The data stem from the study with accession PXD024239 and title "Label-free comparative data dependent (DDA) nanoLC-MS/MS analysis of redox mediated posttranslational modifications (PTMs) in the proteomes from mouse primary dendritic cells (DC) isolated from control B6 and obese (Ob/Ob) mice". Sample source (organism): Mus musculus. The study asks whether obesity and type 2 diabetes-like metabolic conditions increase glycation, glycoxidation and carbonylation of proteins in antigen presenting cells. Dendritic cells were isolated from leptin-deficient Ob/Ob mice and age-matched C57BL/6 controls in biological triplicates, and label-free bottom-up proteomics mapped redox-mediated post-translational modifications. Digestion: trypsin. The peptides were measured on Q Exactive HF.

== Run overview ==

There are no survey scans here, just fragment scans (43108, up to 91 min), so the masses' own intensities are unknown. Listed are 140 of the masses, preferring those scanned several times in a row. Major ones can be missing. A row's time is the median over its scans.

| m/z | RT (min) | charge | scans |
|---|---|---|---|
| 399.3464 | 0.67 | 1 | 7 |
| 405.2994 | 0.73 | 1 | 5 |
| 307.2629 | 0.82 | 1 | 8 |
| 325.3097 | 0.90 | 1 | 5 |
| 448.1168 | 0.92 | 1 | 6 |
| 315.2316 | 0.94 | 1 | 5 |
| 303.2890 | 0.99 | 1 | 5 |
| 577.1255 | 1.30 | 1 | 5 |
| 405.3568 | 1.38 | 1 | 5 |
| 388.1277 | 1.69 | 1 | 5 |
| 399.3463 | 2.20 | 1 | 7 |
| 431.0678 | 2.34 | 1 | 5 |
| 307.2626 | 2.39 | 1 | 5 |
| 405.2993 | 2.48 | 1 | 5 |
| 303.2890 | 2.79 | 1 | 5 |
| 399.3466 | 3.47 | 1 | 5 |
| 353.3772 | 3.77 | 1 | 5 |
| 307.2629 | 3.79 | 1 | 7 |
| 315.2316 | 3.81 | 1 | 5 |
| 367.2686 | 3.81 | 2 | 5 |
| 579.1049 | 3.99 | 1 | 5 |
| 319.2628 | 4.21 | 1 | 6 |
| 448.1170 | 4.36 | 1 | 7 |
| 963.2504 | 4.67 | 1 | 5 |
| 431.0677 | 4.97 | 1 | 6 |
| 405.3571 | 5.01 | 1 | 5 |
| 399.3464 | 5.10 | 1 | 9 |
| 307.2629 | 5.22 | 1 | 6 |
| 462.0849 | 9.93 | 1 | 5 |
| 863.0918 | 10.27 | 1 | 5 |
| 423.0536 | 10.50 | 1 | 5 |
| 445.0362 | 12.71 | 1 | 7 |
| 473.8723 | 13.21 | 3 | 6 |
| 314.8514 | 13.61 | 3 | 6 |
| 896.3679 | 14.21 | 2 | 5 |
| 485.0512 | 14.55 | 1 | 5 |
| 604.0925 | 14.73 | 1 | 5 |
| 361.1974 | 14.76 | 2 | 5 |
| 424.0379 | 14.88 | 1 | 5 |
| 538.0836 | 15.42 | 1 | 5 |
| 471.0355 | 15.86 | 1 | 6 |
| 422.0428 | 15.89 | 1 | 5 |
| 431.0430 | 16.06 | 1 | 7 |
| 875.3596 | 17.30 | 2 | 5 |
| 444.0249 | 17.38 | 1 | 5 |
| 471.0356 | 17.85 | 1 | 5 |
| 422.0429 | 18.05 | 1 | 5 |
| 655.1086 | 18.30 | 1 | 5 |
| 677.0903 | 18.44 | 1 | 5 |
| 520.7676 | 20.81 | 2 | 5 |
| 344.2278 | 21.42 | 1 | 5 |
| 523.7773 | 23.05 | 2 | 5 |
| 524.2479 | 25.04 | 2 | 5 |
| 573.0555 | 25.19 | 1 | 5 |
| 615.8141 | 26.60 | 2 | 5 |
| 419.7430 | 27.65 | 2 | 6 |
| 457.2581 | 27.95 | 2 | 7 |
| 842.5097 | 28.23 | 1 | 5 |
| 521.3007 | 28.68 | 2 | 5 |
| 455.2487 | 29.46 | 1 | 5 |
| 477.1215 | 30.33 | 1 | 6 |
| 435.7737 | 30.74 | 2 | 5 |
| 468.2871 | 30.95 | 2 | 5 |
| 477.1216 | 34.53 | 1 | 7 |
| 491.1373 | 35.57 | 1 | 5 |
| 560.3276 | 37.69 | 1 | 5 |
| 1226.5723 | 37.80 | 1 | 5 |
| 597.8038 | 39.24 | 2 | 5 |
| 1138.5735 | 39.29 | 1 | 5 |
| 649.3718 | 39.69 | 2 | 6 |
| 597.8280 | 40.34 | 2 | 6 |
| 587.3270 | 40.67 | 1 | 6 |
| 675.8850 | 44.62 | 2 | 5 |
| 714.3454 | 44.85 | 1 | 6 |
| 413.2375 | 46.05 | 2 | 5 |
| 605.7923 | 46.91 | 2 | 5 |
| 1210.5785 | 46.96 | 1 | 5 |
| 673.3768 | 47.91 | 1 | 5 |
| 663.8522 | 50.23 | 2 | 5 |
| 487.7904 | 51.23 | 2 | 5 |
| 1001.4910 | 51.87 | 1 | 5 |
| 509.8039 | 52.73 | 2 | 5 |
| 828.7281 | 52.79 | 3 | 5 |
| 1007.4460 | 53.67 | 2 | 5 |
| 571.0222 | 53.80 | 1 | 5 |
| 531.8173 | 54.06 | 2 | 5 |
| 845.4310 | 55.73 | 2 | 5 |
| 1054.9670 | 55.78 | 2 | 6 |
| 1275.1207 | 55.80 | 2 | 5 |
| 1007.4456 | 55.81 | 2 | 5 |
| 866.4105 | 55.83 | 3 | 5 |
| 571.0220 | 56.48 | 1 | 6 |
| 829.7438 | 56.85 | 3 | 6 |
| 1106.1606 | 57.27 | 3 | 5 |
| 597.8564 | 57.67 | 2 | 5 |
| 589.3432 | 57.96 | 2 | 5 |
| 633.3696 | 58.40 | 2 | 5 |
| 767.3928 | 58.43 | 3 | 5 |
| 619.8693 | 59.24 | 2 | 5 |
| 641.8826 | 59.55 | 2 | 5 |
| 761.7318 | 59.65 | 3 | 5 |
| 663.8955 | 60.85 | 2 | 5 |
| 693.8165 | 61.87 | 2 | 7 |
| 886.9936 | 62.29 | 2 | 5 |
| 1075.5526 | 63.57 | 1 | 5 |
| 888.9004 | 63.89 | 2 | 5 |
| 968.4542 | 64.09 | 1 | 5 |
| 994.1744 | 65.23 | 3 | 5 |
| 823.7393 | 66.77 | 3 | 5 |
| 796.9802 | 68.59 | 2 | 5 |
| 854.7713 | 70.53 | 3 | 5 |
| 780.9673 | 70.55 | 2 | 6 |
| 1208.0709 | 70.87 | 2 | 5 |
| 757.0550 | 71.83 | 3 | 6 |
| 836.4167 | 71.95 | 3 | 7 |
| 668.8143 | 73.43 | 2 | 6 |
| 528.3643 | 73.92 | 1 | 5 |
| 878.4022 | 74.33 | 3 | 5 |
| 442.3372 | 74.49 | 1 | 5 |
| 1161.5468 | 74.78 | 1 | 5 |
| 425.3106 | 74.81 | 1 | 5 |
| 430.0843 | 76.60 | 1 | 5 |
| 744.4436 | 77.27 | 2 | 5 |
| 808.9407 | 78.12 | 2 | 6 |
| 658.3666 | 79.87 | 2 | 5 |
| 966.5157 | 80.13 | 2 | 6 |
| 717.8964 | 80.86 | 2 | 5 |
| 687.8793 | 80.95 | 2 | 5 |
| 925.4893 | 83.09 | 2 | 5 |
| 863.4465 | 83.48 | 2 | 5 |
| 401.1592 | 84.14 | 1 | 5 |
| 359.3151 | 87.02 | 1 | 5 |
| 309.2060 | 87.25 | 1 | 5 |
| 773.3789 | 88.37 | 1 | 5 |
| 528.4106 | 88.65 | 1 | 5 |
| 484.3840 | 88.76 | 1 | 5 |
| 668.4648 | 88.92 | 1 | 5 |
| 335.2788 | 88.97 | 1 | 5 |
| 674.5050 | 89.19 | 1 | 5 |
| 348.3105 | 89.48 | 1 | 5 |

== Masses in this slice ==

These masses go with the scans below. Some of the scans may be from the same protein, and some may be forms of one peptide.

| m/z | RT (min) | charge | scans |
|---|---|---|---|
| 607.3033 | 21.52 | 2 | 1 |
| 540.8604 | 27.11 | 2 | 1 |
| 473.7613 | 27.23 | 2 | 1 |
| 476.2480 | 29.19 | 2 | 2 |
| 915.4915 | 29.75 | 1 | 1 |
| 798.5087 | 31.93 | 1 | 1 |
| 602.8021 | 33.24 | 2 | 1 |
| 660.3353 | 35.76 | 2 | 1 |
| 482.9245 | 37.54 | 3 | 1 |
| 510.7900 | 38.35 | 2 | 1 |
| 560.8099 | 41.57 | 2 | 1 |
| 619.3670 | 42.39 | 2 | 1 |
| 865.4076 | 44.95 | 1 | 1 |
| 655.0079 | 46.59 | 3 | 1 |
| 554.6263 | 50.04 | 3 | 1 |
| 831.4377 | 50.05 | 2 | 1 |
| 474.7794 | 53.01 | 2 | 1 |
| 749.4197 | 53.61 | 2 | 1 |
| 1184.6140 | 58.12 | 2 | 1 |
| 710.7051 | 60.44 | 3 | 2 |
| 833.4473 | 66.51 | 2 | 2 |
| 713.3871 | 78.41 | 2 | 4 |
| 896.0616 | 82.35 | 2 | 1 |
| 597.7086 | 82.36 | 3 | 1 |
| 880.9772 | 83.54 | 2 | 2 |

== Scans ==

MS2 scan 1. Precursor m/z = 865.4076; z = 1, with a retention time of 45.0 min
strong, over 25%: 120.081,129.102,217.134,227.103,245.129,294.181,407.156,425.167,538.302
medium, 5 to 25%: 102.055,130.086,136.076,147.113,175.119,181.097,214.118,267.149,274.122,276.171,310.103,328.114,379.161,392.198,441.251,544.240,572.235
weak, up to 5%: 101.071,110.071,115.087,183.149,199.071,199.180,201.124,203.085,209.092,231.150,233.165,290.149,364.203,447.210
What each peak is:
ion	m/z
y1	147.11
y2	294.18
y3	441.25
y4	538.30
b2	199.07
b3	328.11
b4	425.17
b5	572.24
y1-H2O	129.10
y2-H2O	276.17
b4-H2O	407.16
a5	544.24
int(EP-H2O)	209.09
int(PF-CO)	217.13
int(EP)	227.10
int(PF)	245.13
int(PFF)	392.20
Q immonium	101.07
E immonium	102.06
F immonium	120.08
Hits: {"[Gln->pyro-Glu]-QSEPFFK": "99%"}

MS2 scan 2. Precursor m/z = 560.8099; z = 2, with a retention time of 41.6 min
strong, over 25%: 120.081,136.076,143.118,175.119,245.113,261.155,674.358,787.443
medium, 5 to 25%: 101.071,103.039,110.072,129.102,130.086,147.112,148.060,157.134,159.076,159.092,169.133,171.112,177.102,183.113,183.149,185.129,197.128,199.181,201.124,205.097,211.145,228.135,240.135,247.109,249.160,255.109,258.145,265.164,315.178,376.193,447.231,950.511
What each peak is:
ion	m/z
y1	175.12
y3	376.19
y4	447.23
y6	674.36
y7	787.44
y8	950.51
b2	171.11
a2	143.12
int(LA-CO)	157.13
int(AS)	159.08
int(LA)	185.13
int(LN)	228.14
Y immonium	136.08
Hits: {"GIYLNLASNR": "99%"}

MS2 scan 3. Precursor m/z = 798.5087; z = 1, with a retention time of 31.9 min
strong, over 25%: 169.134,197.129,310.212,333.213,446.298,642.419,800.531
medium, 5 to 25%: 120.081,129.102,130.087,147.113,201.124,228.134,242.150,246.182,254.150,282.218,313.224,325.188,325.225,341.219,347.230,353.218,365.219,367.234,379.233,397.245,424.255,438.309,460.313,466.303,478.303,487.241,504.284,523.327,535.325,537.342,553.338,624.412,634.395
What each peak is:
ion	m/z
y1	147.11
y2	246.18
y3	333.21
y4	446.30
y6	642.42
b3	254.15
b4	353.22
b5	466.30
b6	553.34
y6-H2O	624.41
b6-H2O	535.33
b7-H2O	634.40
a2	129.10
a4	325.23
a5	438.31
int(VP-CO)	169.13
int(VP)	197.13
int(IS)	201.12
int(PVI)	310.21
int(PVIS)	397.25
Hits: {"GVPVISVK": "99%"}

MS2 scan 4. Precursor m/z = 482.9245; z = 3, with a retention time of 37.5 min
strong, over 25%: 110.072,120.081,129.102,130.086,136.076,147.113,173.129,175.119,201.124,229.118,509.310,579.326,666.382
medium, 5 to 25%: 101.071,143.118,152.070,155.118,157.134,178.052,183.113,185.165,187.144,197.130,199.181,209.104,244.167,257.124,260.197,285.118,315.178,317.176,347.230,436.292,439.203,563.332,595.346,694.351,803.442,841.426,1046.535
What each peak is:
ion	m/z
y1	147.11
y2	260.20
y3	347.23
y5	595.35
y6	666.38
y7	803.44
y9	1046.54
b2	201.12
y1-H2O	129.10
y1-NH3	130.09
b2-H2O	183.11
a2	173.13
int(HA)	209.10
int(ID)	229.12
Q immonium	101.07
H immonium	110.07
F immonium	120.08
Hits: {"LSSIDQHAFTSLK": "99%"}

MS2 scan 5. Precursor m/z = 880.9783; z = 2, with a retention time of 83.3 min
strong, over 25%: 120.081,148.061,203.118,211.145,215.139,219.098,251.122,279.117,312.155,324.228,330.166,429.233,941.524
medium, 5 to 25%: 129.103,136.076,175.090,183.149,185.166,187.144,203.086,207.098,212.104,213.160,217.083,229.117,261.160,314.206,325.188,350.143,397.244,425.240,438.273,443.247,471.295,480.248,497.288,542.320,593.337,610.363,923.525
What each peak is:
ion	m/z
y1	148.06
y2	219.10
y3	350.14
b2	229.12
b3	330.17
b4	443.25
b5	542.32
b9	941.52
b3-H2O	312.16
b4-H2O	425.24
b9-H2O	923.53
int(MA-CO)	175.09
int(PL-CO)	183.15
int(LV-CO)	185.17
int(TL-CO)	187.14
int(MA)	203.09
int(PL)	211.15
int(NP)	212.10
int(LV)	213.16
int(TL)	215.14
int(DT)	217.08
int(FM-CO)	251.12
int(IF)	261.16
int(FM)	279.12
int(TLV)	314.21
int(PLI)	324.23
int(NPL)	325.19
int(DTLV)	429.23
int(NPLI)	438.27
int(PLIF)	471.30
F immonium	120.08
Hits: {"LDTLVLTANPLIFMAE": "99%"}

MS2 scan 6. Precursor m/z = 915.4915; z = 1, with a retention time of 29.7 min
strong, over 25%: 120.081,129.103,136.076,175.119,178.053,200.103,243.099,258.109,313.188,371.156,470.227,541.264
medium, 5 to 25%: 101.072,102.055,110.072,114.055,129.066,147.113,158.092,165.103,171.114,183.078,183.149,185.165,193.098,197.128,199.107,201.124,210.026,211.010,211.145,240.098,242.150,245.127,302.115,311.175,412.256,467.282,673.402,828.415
What each peak is:
ion	m/z
y1	175.12
y6	673.40
b1	114.06
b2	243.10
b3	371.16
b4	470.23
b5	541.26
int(QVAL)	412.26
Q immonium	101.07
E immonium	102.06
Hits: {"[Acetyl]-AEQVALSR": "99%"}

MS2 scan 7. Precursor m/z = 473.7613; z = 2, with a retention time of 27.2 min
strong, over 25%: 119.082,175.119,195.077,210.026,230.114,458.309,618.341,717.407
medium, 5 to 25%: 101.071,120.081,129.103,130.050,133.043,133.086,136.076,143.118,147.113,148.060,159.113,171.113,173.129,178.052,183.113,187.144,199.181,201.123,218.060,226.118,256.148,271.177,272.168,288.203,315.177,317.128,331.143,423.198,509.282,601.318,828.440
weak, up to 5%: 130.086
What each peak is:
ion	m/z
y1	175.12
y2	288.20
y4	458.31
y5	618.34
y6	717.41
b2	230.11
y2-NH3	271.18
y5-NH3	601.32
y7-NH3	828.44
int(GI-CO)	143.12
int(GI)	171.11
int(C[Carbamidomethyl]G)	218.06
int(VC[Carbamidomethyl]G)	317.13
int(C[Carbamidomethyl]GI)	331.14
Q immonium	101.07
C(cam) immonium	133.04
Hits: {"TQVC[Carbamidomethyl]GILR": "99%"}

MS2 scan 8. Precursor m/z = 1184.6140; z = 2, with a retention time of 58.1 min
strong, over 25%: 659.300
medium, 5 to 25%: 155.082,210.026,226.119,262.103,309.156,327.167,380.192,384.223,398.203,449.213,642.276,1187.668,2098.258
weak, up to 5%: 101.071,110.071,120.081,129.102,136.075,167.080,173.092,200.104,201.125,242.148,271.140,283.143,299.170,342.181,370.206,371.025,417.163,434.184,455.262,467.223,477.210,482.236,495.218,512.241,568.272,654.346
What each peak is:
ion	m/z
y2	262.10
y4	434.18
y7	659.30
b2	200.10
b3	271.14
b4	342.18
b5	455.26
b7	654.35
y4-NH3	417.16
y7-NH3	642.28
int(PG)	155.08
int(AT)	173.09
int(LS)	201.13
int(PGA)	226.12
int(LQ)	242.15
int(QAV)	299.17
int(PGAT)	327.17
int(QAAL)	384.22
int(PGATA)	398.20
Q immonium	101.07
Hits: {"AQAALQAVSAVQSGNLSLPGATANE": "90%"}

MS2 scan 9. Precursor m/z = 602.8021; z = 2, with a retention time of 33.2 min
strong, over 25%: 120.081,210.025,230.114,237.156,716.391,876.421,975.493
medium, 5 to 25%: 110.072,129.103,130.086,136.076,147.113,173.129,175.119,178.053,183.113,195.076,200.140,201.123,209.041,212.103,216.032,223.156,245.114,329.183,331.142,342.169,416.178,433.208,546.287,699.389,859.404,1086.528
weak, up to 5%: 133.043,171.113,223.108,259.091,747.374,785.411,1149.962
Compared with scan 7, the neutral mass is about 258.08 Da heavier. Shared peaks include that scan's b2. Shifted by that mass: that scan's y1 to 433.21 (y3 here), y2 to 546.29 (y4 here), y4 to 716.39 (y6 here), y5 to 876.42 (y7 here), y6 to 975.49 (y8 here).
What each peak is:
ion	m/z
y3	433.21
y4	546.29
y6	716.39
y7	876.42
y8	975.49
b2	230.11
b3	329.18
y2-H2O	259.09
y3-NH3	416.18
y7-NH3	859.40
y9-NH3	1086.53
b2-H2O	212.10
int(GI)	171.11
int(C[Carbamidomethyl]GI)	331.14
C(cam) immonium	133.04
Hits: {"TQVC[Carbamidomethyl]GILREE": "99%"}

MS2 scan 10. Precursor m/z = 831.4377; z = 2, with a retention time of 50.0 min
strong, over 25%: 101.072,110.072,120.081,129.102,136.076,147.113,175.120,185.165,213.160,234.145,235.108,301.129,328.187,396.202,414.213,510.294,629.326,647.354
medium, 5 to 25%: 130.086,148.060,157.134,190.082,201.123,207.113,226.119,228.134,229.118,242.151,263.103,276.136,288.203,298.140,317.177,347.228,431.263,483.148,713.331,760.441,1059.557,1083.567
What each peak is:
ion	m/z
y1	147.11
y2	234.15
y3	347.23
y4	510.29
y5	647.35
y6	760.44
y9	1059.56
b2	213.16
b3	328.19
y1-H2O	129.10
y1-NH3	130.09
a2	185.17
int(LS)	201.12
int(LD)	229.12
int(DF-CO)	235.11
int(DF)	263.10
int(FQ)	276.14
int(HY)	301.13
int(IHY)	414.21
Q immonium	101.07
H immonium	110.07
F immonium	120.08
Y immonium	136.08
Hits: {"VLDFQNNAIHYLSK": "99%"}

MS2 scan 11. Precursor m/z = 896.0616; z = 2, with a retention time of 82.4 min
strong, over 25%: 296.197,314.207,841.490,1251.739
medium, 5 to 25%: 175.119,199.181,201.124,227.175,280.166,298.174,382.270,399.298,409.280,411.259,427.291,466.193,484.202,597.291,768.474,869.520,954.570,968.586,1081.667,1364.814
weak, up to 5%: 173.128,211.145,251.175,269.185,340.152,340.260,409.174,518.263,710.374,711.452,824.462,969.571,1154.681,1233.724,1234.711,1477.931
What each peak is:
ion	m/z
y1	175.12
y4	518.26
y7	841.49
y8	954.57
y10	1154.68
y11	1251.74
y12	1364.81
b2	201.12
b3	314.21
b4	427.29
y7-NH3	824.46
y11-H2O	1233.72
y11-NH3	1234.71
b3-H2O	296.20
b4-H2O	409.28
a2	173.13
a4	399.30
int(II-CO)	199.18
int(LP)	211.15
int(II)	227.18
int(LPS-H2O)	280.17
int(LPS)	298.17
int(IIL)	340.26
int(ILPS)	411.26
Hits: {"ISIILPSLLPILSQQR": "99%"}

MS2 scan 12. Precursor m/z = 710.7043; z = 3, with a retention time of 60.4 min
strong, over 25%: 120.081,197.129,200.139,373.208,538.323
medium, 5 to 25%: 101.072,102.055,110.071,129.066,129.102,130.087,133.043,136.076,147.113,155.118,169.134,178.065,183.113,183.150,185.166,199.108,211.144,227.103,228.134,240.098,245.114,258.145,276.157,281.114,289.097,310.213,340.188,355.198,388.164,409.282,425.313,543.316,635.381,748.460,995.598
What each peak is:
ion	m/z
y1	147.11
y9	995.60
b2	228.13
b3	388.16
y1-H2O	129.10
y1-NH3	130.09
a2	200.14
Q immonium	101.07
H immonium	110.07
F immonium	120.08
C(cam) immonium	133.04
Hits: {"NLC[Carbamidomethyl]QISASNFPSLTHLSIK": "60%"}

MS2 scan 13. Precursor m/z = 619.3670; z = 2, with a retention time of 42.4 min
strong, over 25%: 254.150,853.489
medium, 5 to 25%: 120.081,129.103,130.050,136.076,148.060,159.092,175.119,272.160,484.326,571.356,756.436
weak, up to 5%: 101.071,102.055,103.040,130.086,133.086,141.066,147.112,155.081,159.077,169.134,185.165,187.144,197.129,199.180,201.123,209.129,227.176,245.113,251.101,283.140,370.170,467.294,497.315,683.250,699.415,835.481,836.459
What each peak is:
ion	m/z
y1	175.12
y4	484.33
y5	571.36
y6	699.42
y7	756.44
y8	853.49
b2	159.08
b3	272.16
y4-NH3	467.29
y8-H2O	835.48
y8-NH3	836.46
b2-H2O	141.07
b3-H2O	254.15
int(PG)	155.08
int(PV-CO)	169.13
int(PV)	197.13
int(LL-CO)	199.18
int(LL)	227.18
int(PGQ)	283.14
int(PGQS)	370.17
Q immonium	101.07
Hits: {"GTLLPGQSPVLR": "99%"}

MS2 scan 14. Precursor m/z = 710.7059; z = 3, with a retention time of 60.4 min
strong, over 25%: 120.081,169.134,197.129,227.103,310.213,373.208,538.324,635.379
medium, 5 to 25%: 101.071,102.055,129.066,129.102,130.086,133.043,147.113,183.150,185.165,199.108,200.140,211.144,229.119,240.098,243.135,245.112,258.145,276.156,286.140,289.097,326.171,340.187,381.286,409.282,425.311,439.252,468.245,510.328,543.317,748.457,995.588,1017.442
What each peak is:
ion	m/z
y1	147.11
y9	995.59
y1-H2O	129.10
y1-NH3	130.09
a2	200.14
Q immonium	101.07
F immonium	120.08
C(cam) immonium	133.04
Hits: {"NLC[Carbamidomethyl]QISASNFPSLTHLSIK": "60%"}

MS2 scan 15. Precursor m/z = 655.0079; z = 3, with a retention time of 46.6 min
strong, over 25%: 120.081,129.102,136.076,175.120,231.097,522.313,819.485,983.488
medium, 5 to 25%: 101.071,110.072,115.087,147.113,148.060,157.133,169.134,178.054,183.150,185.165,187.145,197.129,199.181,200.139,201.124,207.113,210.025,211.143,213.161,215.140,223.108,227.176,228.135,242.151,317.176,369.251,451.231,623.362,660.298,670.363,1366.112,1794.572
What each peak is:
ion	m/z
y1	175.12
y4	522.31
y5	623.36
y7	819.49
b3	242.15
a2	115.09
H immonium	110.07
Y immonium	136.08
Hits: {"AAVTM[Oxidation]INYYTPVTPHLR": "85%"}

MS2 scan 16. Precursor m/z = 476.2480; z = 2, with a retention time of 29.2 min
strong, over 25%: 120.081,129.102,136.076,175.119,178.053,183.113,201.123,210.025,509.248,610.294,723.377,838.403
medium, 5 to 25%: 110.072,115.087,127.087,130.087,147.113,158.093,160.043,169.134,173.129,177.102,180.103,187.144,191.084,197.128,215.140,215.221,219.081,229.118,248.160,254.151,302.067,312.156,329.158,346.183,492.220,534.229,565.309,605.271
What each peak is:
ion	m/z
y1	175.12
y3	346.18
y4	509.25
y5	610.29
y6	723.38
y7	838.40
b2	229.12
y1-NH3	158.09
y3-NH3	329.16
y4-NH3	492.22
a2	201.12
int(LT-CO)	187.14
int(LT-H2O)	197.13
int(LT)	215.14
Y immonium	136.08
Hits: {"LDLTYGNR": "99%"}

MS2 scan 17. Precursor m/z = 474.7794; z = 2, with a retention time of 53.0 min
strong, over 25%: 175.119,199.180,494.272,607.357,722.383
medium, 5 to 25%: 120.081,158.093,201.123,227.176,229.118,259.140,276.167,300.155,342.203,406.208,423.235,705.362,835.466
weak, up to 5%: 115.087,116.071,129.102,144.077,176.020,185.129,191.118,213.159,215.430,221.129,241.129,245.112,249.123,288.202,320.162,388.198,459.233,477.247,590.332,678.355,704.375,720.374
What each peak is:
ion	m/z
y1	175.12
y2	276.17
y3	423.24
y4	494.27
y5	607.36
y6	722.38
y7	835.47
b2	227.18
b3	342.20
y1-NH3	158.09
y2-NH3	259.14
y3-NH3	406.21
y4-NH3	477.25
y5-NH3	590.33
y6-H2O	704.38
y6-NH3	705.36
a2	199.18
int(LA)	185.13
int(LD-CO)	201.12
int(FT-CO)	221.13
int(LD)	229.12
int(FT)	249.12
int(DLA)	300.16
int(AFT)	320.16
F immonium	120.08
Hits: {"LLDLAFTR": "99%"}

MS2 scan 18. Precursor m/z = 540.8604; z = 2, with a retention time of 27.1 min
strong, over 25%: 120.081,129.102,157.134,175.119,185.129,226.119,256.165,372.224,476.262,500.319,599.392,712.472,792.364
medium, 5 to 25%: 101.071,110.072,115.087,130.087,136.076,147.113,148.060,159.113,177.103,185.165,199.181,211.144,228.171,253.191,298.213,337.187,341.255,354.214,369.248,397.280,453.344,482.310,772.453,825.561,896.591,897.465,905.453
What each peak is:
ion	m/z
y1	147.11
y3	372.22
y4	500.32
y5	599.39
y6	712.47
y7	825.56
y8	896.59
b2	185.13
b3	256.17
b4	369.25
y1-H2O	129.10
y1-NH3	130.09
y3-H2O	354.21
y4-H2O	482.31
a2	157.13
a3	228.17
a4	341.26
int(PQ)	226.12
int(ALL)	298.21
int(ALLV)	397.28
Q immonium	101.07
Hits: {"IAALLVKPQK": "99%"}

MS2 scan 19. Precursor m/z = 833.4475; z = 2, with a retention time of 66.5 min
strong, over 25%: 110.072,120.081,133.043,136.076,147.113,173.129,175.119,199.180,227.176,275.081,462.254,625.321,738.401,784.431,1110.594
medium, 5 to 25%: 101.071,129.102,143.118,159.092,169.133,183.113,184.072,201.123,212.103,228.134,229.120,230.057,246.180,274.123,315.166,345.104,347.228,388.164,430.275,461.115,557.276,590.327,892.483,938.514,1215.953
What each peak is:
ion	m/z
y1	147.11
y2	246.18
y3	347.23
y4	462.25
y5	625.32
y6	738.40
y8	938.51
b2	227.18
y1-H2O	129.10
a2	199.18
int(LNS)	315.17
int(LC[Carbamidomethyl]N)	388.16
C(cam) immonium	133.04
Y immonium	136.08
Hits: {"LLC[Carbamidomethyl]NLNSILYDTVK": "99%"}

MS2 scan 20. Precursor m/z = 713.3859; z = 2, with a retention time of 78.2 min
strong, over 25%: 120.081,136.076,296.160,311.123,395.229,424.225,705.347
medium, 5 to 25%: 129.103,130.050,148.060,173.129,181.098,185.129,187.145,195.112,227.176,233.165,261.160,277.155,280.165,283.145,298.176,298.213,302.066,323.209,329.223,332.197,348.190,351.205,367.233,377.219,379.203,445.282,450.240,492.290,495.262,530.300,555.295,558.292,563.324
What each peak is:
ion	m/z
y1	148.06
y2	311.12
y6	705.35
b2	261.16
b3	424.23
y1-H2O	130.05
a2	233.17
int(LA)	185.13
int(PP)	195.11
int(YL)	277.16
int(PTV-H2O)	280.17
int(PPT)	296.16
int(PTV)	298.18
int(LAL)	298.21
int(YLA)	348.19
int(PPTV)	395.23
int(FYLA)	495.26
int(PPTVY)	558.29
F immonium	120.08
Y immonium	136.08
Hits: {"LFYLALPPTVYE": "65%"}

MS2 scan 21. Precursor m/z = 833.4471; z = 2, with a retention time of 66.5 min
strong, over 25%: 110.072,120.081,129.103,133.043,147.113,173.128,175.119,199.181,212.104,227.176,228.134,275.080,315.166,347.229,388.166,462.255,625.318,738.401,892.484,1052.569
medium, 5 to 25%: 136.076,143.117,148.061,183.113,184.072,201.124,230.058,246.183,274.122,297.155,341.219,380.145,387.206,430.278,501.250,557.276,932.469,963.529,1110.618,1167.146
Same precursor as scan 19 and at about the same time. Recurring here: scan 19's b2, y1, y2, y3, y4, y5 and y6.
What each peak is:
ion	m/z
y1	147.11
y2	246.18
y3	347.23
y4	462.26
y5	625.32
y6	738.40
y9	1052.57
b2	227.18
b3	387.21
b4	501.25
y1-H2O	129.10
a2	199.18
int(LNS-H2O)	297.16
int(LNS)	315.17
int(YDT)	380.15
int(LC[Carbamidomethyl]N)	388.17
C(cam) immonium	133.04
Y immonium	136.08
Hits: {"LLC[Carbamidomethyl]NLNSILYDTVK": "99%"}

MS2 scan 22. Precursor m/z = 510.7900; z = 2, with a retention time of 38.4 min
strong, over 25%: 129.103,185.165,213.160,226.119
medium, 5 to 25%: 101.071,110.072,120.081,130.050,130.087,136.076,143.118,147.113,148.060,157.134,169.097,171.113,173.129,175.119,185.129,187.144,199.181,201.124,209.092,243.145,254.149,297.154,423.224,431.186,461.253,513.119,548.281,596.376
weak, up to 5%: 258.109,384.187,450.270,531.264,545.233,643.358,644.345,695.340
What each peak is:
ion	m/z
y1	148.06
y3	423.22
y6	695.34
b2	213.16
y1-H2O	130.05
a2	185.17
int(ANKF)	461.25
F immonium	120.08
Hits: {"LVLSANKFE": "95%"}

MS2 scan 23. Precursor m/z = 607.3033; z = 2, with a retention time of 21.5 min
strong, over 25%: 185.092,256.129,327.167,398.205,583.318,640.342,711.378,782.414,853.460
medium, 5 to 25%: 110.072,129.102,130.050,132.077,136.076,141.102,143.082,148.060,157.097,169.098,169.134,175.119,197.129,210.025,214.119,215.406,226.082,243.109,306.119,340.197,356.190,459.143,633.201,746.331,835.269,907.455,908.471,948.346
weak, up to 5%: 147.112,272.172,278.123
What each peak is: nothing assigned
Hits: unknown

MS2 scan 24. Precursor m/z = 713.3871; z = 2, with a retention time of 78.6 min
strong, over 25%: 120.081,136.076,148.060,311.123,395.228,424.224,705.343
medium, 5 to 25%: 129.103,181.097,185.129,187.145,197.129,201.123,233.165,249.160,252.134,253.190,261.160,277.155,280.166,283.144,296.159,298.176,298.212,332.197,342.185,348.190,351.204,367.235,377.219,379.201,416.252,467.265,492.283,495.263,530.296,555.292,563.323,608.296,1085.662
What each peak is:
ion	m/z
y1	148.06
y2	311.12
y5	608.30
y6	705.34
b2	261.16
b3	424.22
a2	233.17
int(LA)	185.13
int(TV)	201.12
int(YL-CO)	249.16
int(YL)	277.16
int(PTV-H2O)	280.17
int(PPT)	296.16
int(PTV)	298.18
int(LAL)	298.21
int(YLA)	348.19
int(PPTV)	395.23
int(FYLA)	495.26
F immonium	120.08
Y immonium	136.08
Hits: {"LFYLALPPTVYE": "99%"}

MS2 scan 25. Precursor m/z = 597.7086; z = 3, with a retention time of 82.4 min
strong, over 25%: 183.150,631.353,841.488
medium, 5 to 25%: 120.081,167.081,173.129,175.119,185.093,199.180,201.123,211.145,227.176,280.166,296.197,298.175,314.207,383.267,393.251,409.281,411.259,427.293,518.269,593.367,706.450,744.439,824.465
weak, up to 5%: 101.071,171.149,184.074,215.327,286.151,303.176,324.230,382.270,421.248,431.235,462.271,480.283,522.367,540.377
Same neutral mass as scan 11, in a different charge state and at about the same time. The peaks in common include scan 11's b2, b3, b4, y1, y4 and y7.
What each peak is:
ion	m/z
y1	175.12
y2	303.18
y3	431.24
y4	518.27
y5	631.35
y6	744.44
y7	841.49
y7++	421.25
b2	201.12
b3	314.21
b4	427.29
b5	540.38
y2-NH3	286.15
y7-NH3	824.47
b3-H2O	296.20
b4-H2O	409.28
b5-H2O	522.37
b7-H2O	706.45
a2	173.13
int(PS-H2O)	167.08
int(LP-CO)	183.15
int(PS)	185.09
int(II-CO)	199.18
int(LP)	211.15
int(II)	227.18
int(LPS-H2O)	280.17
int(LPS)	298.18
int(ILP)	324.23
int(ILPS)	411.26
Q immonium	101.07
Hits: {"ISIILPSLLPILSQQR": "99%"}

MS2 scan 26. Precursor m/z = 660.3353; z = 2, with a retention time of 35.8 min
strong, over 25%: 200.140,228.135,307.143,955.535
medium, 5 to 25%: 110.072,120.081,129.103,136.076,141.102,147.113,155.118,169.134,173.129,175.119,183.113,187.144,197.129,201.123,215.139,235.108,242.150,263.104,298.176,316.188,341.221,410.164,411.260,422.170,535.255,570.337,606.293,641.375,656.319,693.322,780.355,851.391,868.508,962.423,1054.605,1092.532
What each peak is:
ion	m/z
y1	147.11
y2	307.14
y3	422.17
y4	535.26
y5	606.29
y6	693.32
y7	780.36
y8	851.39
y10	1092.53
b2	228.14
b3	341.22
y1-H2O	129.10
y9-NH3	962.42
a2	200.14
int(IQ)	242.15
Hits: {"NIIQASSALDC[Carbamidomethyl]K": "99%"}

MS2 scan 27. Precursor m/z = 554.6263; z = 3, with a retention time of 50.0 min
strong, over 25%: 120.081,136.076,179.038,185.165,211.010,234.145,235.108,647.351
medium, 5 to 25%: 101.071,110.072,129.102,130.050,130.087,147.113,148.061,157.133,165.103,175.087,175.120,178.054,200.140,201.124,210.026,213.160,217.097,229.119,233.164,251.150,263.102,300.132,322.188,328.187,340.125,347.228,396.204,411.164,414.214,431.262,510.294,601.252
Same neutral mass as scan 10, in a different charge state and at about the same time. Shared peaks include scan 10's b2, b3, y1, y2, y3, y4 and y5.
What each peak is:
ion	m/z
y1	147.11
y2	234.15
y3	347.23
y4	510.29
y5	647.35
b2	213.16
b3	328.19
y1-H2O	129.10
y1-NH3	130.09
a2	185.17
int(LS)	201.12
int(LD)	229.12
int(DF-CO)	235.11
int(IH)	251.15
int(DF)	263.10
int(NNA)	300.13
int(AIH)	322.19
int(IHY)	414.21
Q immonium	101.07
H immonium	110.07
F immonium	120.08
Y immonium	136.08
Hits: {"VLDFQNNAIHYLSK": "99%"}

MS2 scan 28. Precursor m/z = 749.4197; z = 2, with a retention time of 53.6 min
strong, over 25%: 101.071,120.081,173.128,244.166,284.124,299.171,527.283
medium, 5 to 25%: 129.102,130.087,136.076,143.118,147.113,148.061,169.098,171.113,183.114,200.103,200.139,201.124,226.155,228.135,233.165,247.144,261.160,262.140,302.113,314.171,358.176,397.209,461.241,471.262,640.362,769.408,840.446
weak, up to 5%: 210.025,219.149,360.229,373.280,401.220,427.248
What each peak is:
ion	m/z
y1	147.11
y2	244.17
y5	527.28
y6	640.36
y7	769.41
y8	840.45
b2	171.11
b3	299.17
y1-H2O	129.10
y1-NH3	130.09
y2-H2O	226.16
a2	143.12
int(PA)	169.10
int(AQ)	200.10
int(QV-CO)	200.14
int(VF-CO)	219.15
int(QV)	228.14
int(FL-CO)	233.17
int(VF)	247.14
int(FL)	261.16
int(PAD)	284.12
int(LAE)	314.17
int(VFL)	360.23
int(IPAD)	397.21
int(FLAE)	461.24
Q immonium	101.07
F immonium	120.08
Hits: {"VAQVFLAEIPADPK": "99%"}

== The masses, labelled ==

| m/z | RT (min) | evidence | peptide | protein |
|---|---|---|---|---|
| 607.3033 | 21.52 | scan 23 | no label | - |
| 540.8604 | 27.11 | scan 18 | IAALLVKPQK | Dock8 |
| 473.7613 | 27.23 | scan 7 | TQVC[Carbamidomethyl]GILR | G6pdx (or a close relative) |
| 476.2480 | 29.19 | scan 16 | LDLTYGNR | G6pdx |
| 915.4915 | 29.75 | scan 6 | [Acetyl]-AEQVALSR | G6pdx |
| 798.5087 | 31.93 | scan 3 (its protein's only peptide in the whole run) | GVPVISVK | Safb (rests on one peptide) |
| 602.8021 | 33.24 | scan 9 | TQVC[Carbamidomethyl]GILREE | G6pdx (or a close relative) |
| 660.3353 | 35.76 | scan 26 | NIIQASSALDC[Carbamidomethyl]K | Dock8 |
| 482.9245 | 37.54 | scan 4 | LSSIDQHAFTSLK | Cd180 |
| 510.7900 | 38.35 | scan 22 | LVLSANKFE | Cd180 |
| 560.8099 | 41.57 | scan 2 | GIYLNLASNR | Cd180 |
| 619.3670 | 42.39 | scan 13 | GTLLPGQSPVLR | Ptbp3 |
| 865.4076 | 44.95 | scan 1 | [Gln->pyro-Glu]-QSEPFFK | G6pdx (or a close relative) |
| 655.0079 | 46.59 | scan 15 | AAVTM[Oxidation]INYYTPVTPHLR | Ptbp3 |
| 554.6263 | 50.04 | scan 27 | VLDFQNNAIHYLSK | Cd180 |
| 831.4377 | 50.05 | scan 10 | VLDFQNNAIHYLSK | Cd180 |
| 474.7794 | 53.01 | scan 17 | LLDLAFTR | Cd180 |
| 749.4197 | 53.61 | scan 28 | VAQVFLAEIPADPK | Dock8 |
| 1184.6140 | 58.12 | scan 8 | AQAALQAVSAVQSGNLSLPGATANE | Ptbp3 |
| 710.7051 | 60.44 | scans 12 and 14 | NLC[Carbamidomethyl]QISASNFPSLTHLSIK (uncertain) | Cd180, if the peptide is right |
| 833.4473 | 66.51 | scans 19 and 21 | LLC[Carbamidomethyl]NLNSILYDTVK | Dock8 |
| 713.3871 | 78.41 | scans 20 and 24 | LFYLALPPTVYE | G6pdx (or a close relative) |
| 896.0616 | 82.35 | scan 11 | ISIILPSLLPILSQQR | Cd180 |
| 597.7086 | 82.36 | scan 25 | ISIILPSLLPILSQQR | Cd180 |
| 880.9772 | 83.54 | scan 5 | LDTLVLTANPLIFMAE | Cd180 |

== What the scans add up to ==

- Scans 1, 6, 7, 9, 16 and 24: 6 peptides of Glucose-6-phosphate 1-dehydrogenase X (G6pdx, Q00612). These scans cover residues 2-19, 83-89, 137-148 and 420-427 of its 515 residues. 4 of the peptides could also come from a close relative. Scan 20 may belong here too.
- Scans 2, 4, 5, 10, 11, 17, 22, 25 and 27: 7 peptides of CD180 antigen (Cd180, Q62192). These scans cover residues 103-118, 177-190, 326-334, 424-431, 508-520 and 545-570 of its 661 residues. Scans 12 and 14 may belong here too.
- Scans 8, 13 and 15: 3 peptides of Polypyrimidine tract-binding protein 3 (Ptbp3, Q8BHD7). These scans cover residues 77-93 and 118-154 of its 523 residues.
- Scans 18, 19, 21, 26 and 28: 4 peptides of Dedicator of cytokinesis protein 8 (Dock8, Q8C147). These scans cover residues 1032-1041, 1444-1455, 1600-1613 and 1993-2006 of its 2100 residues.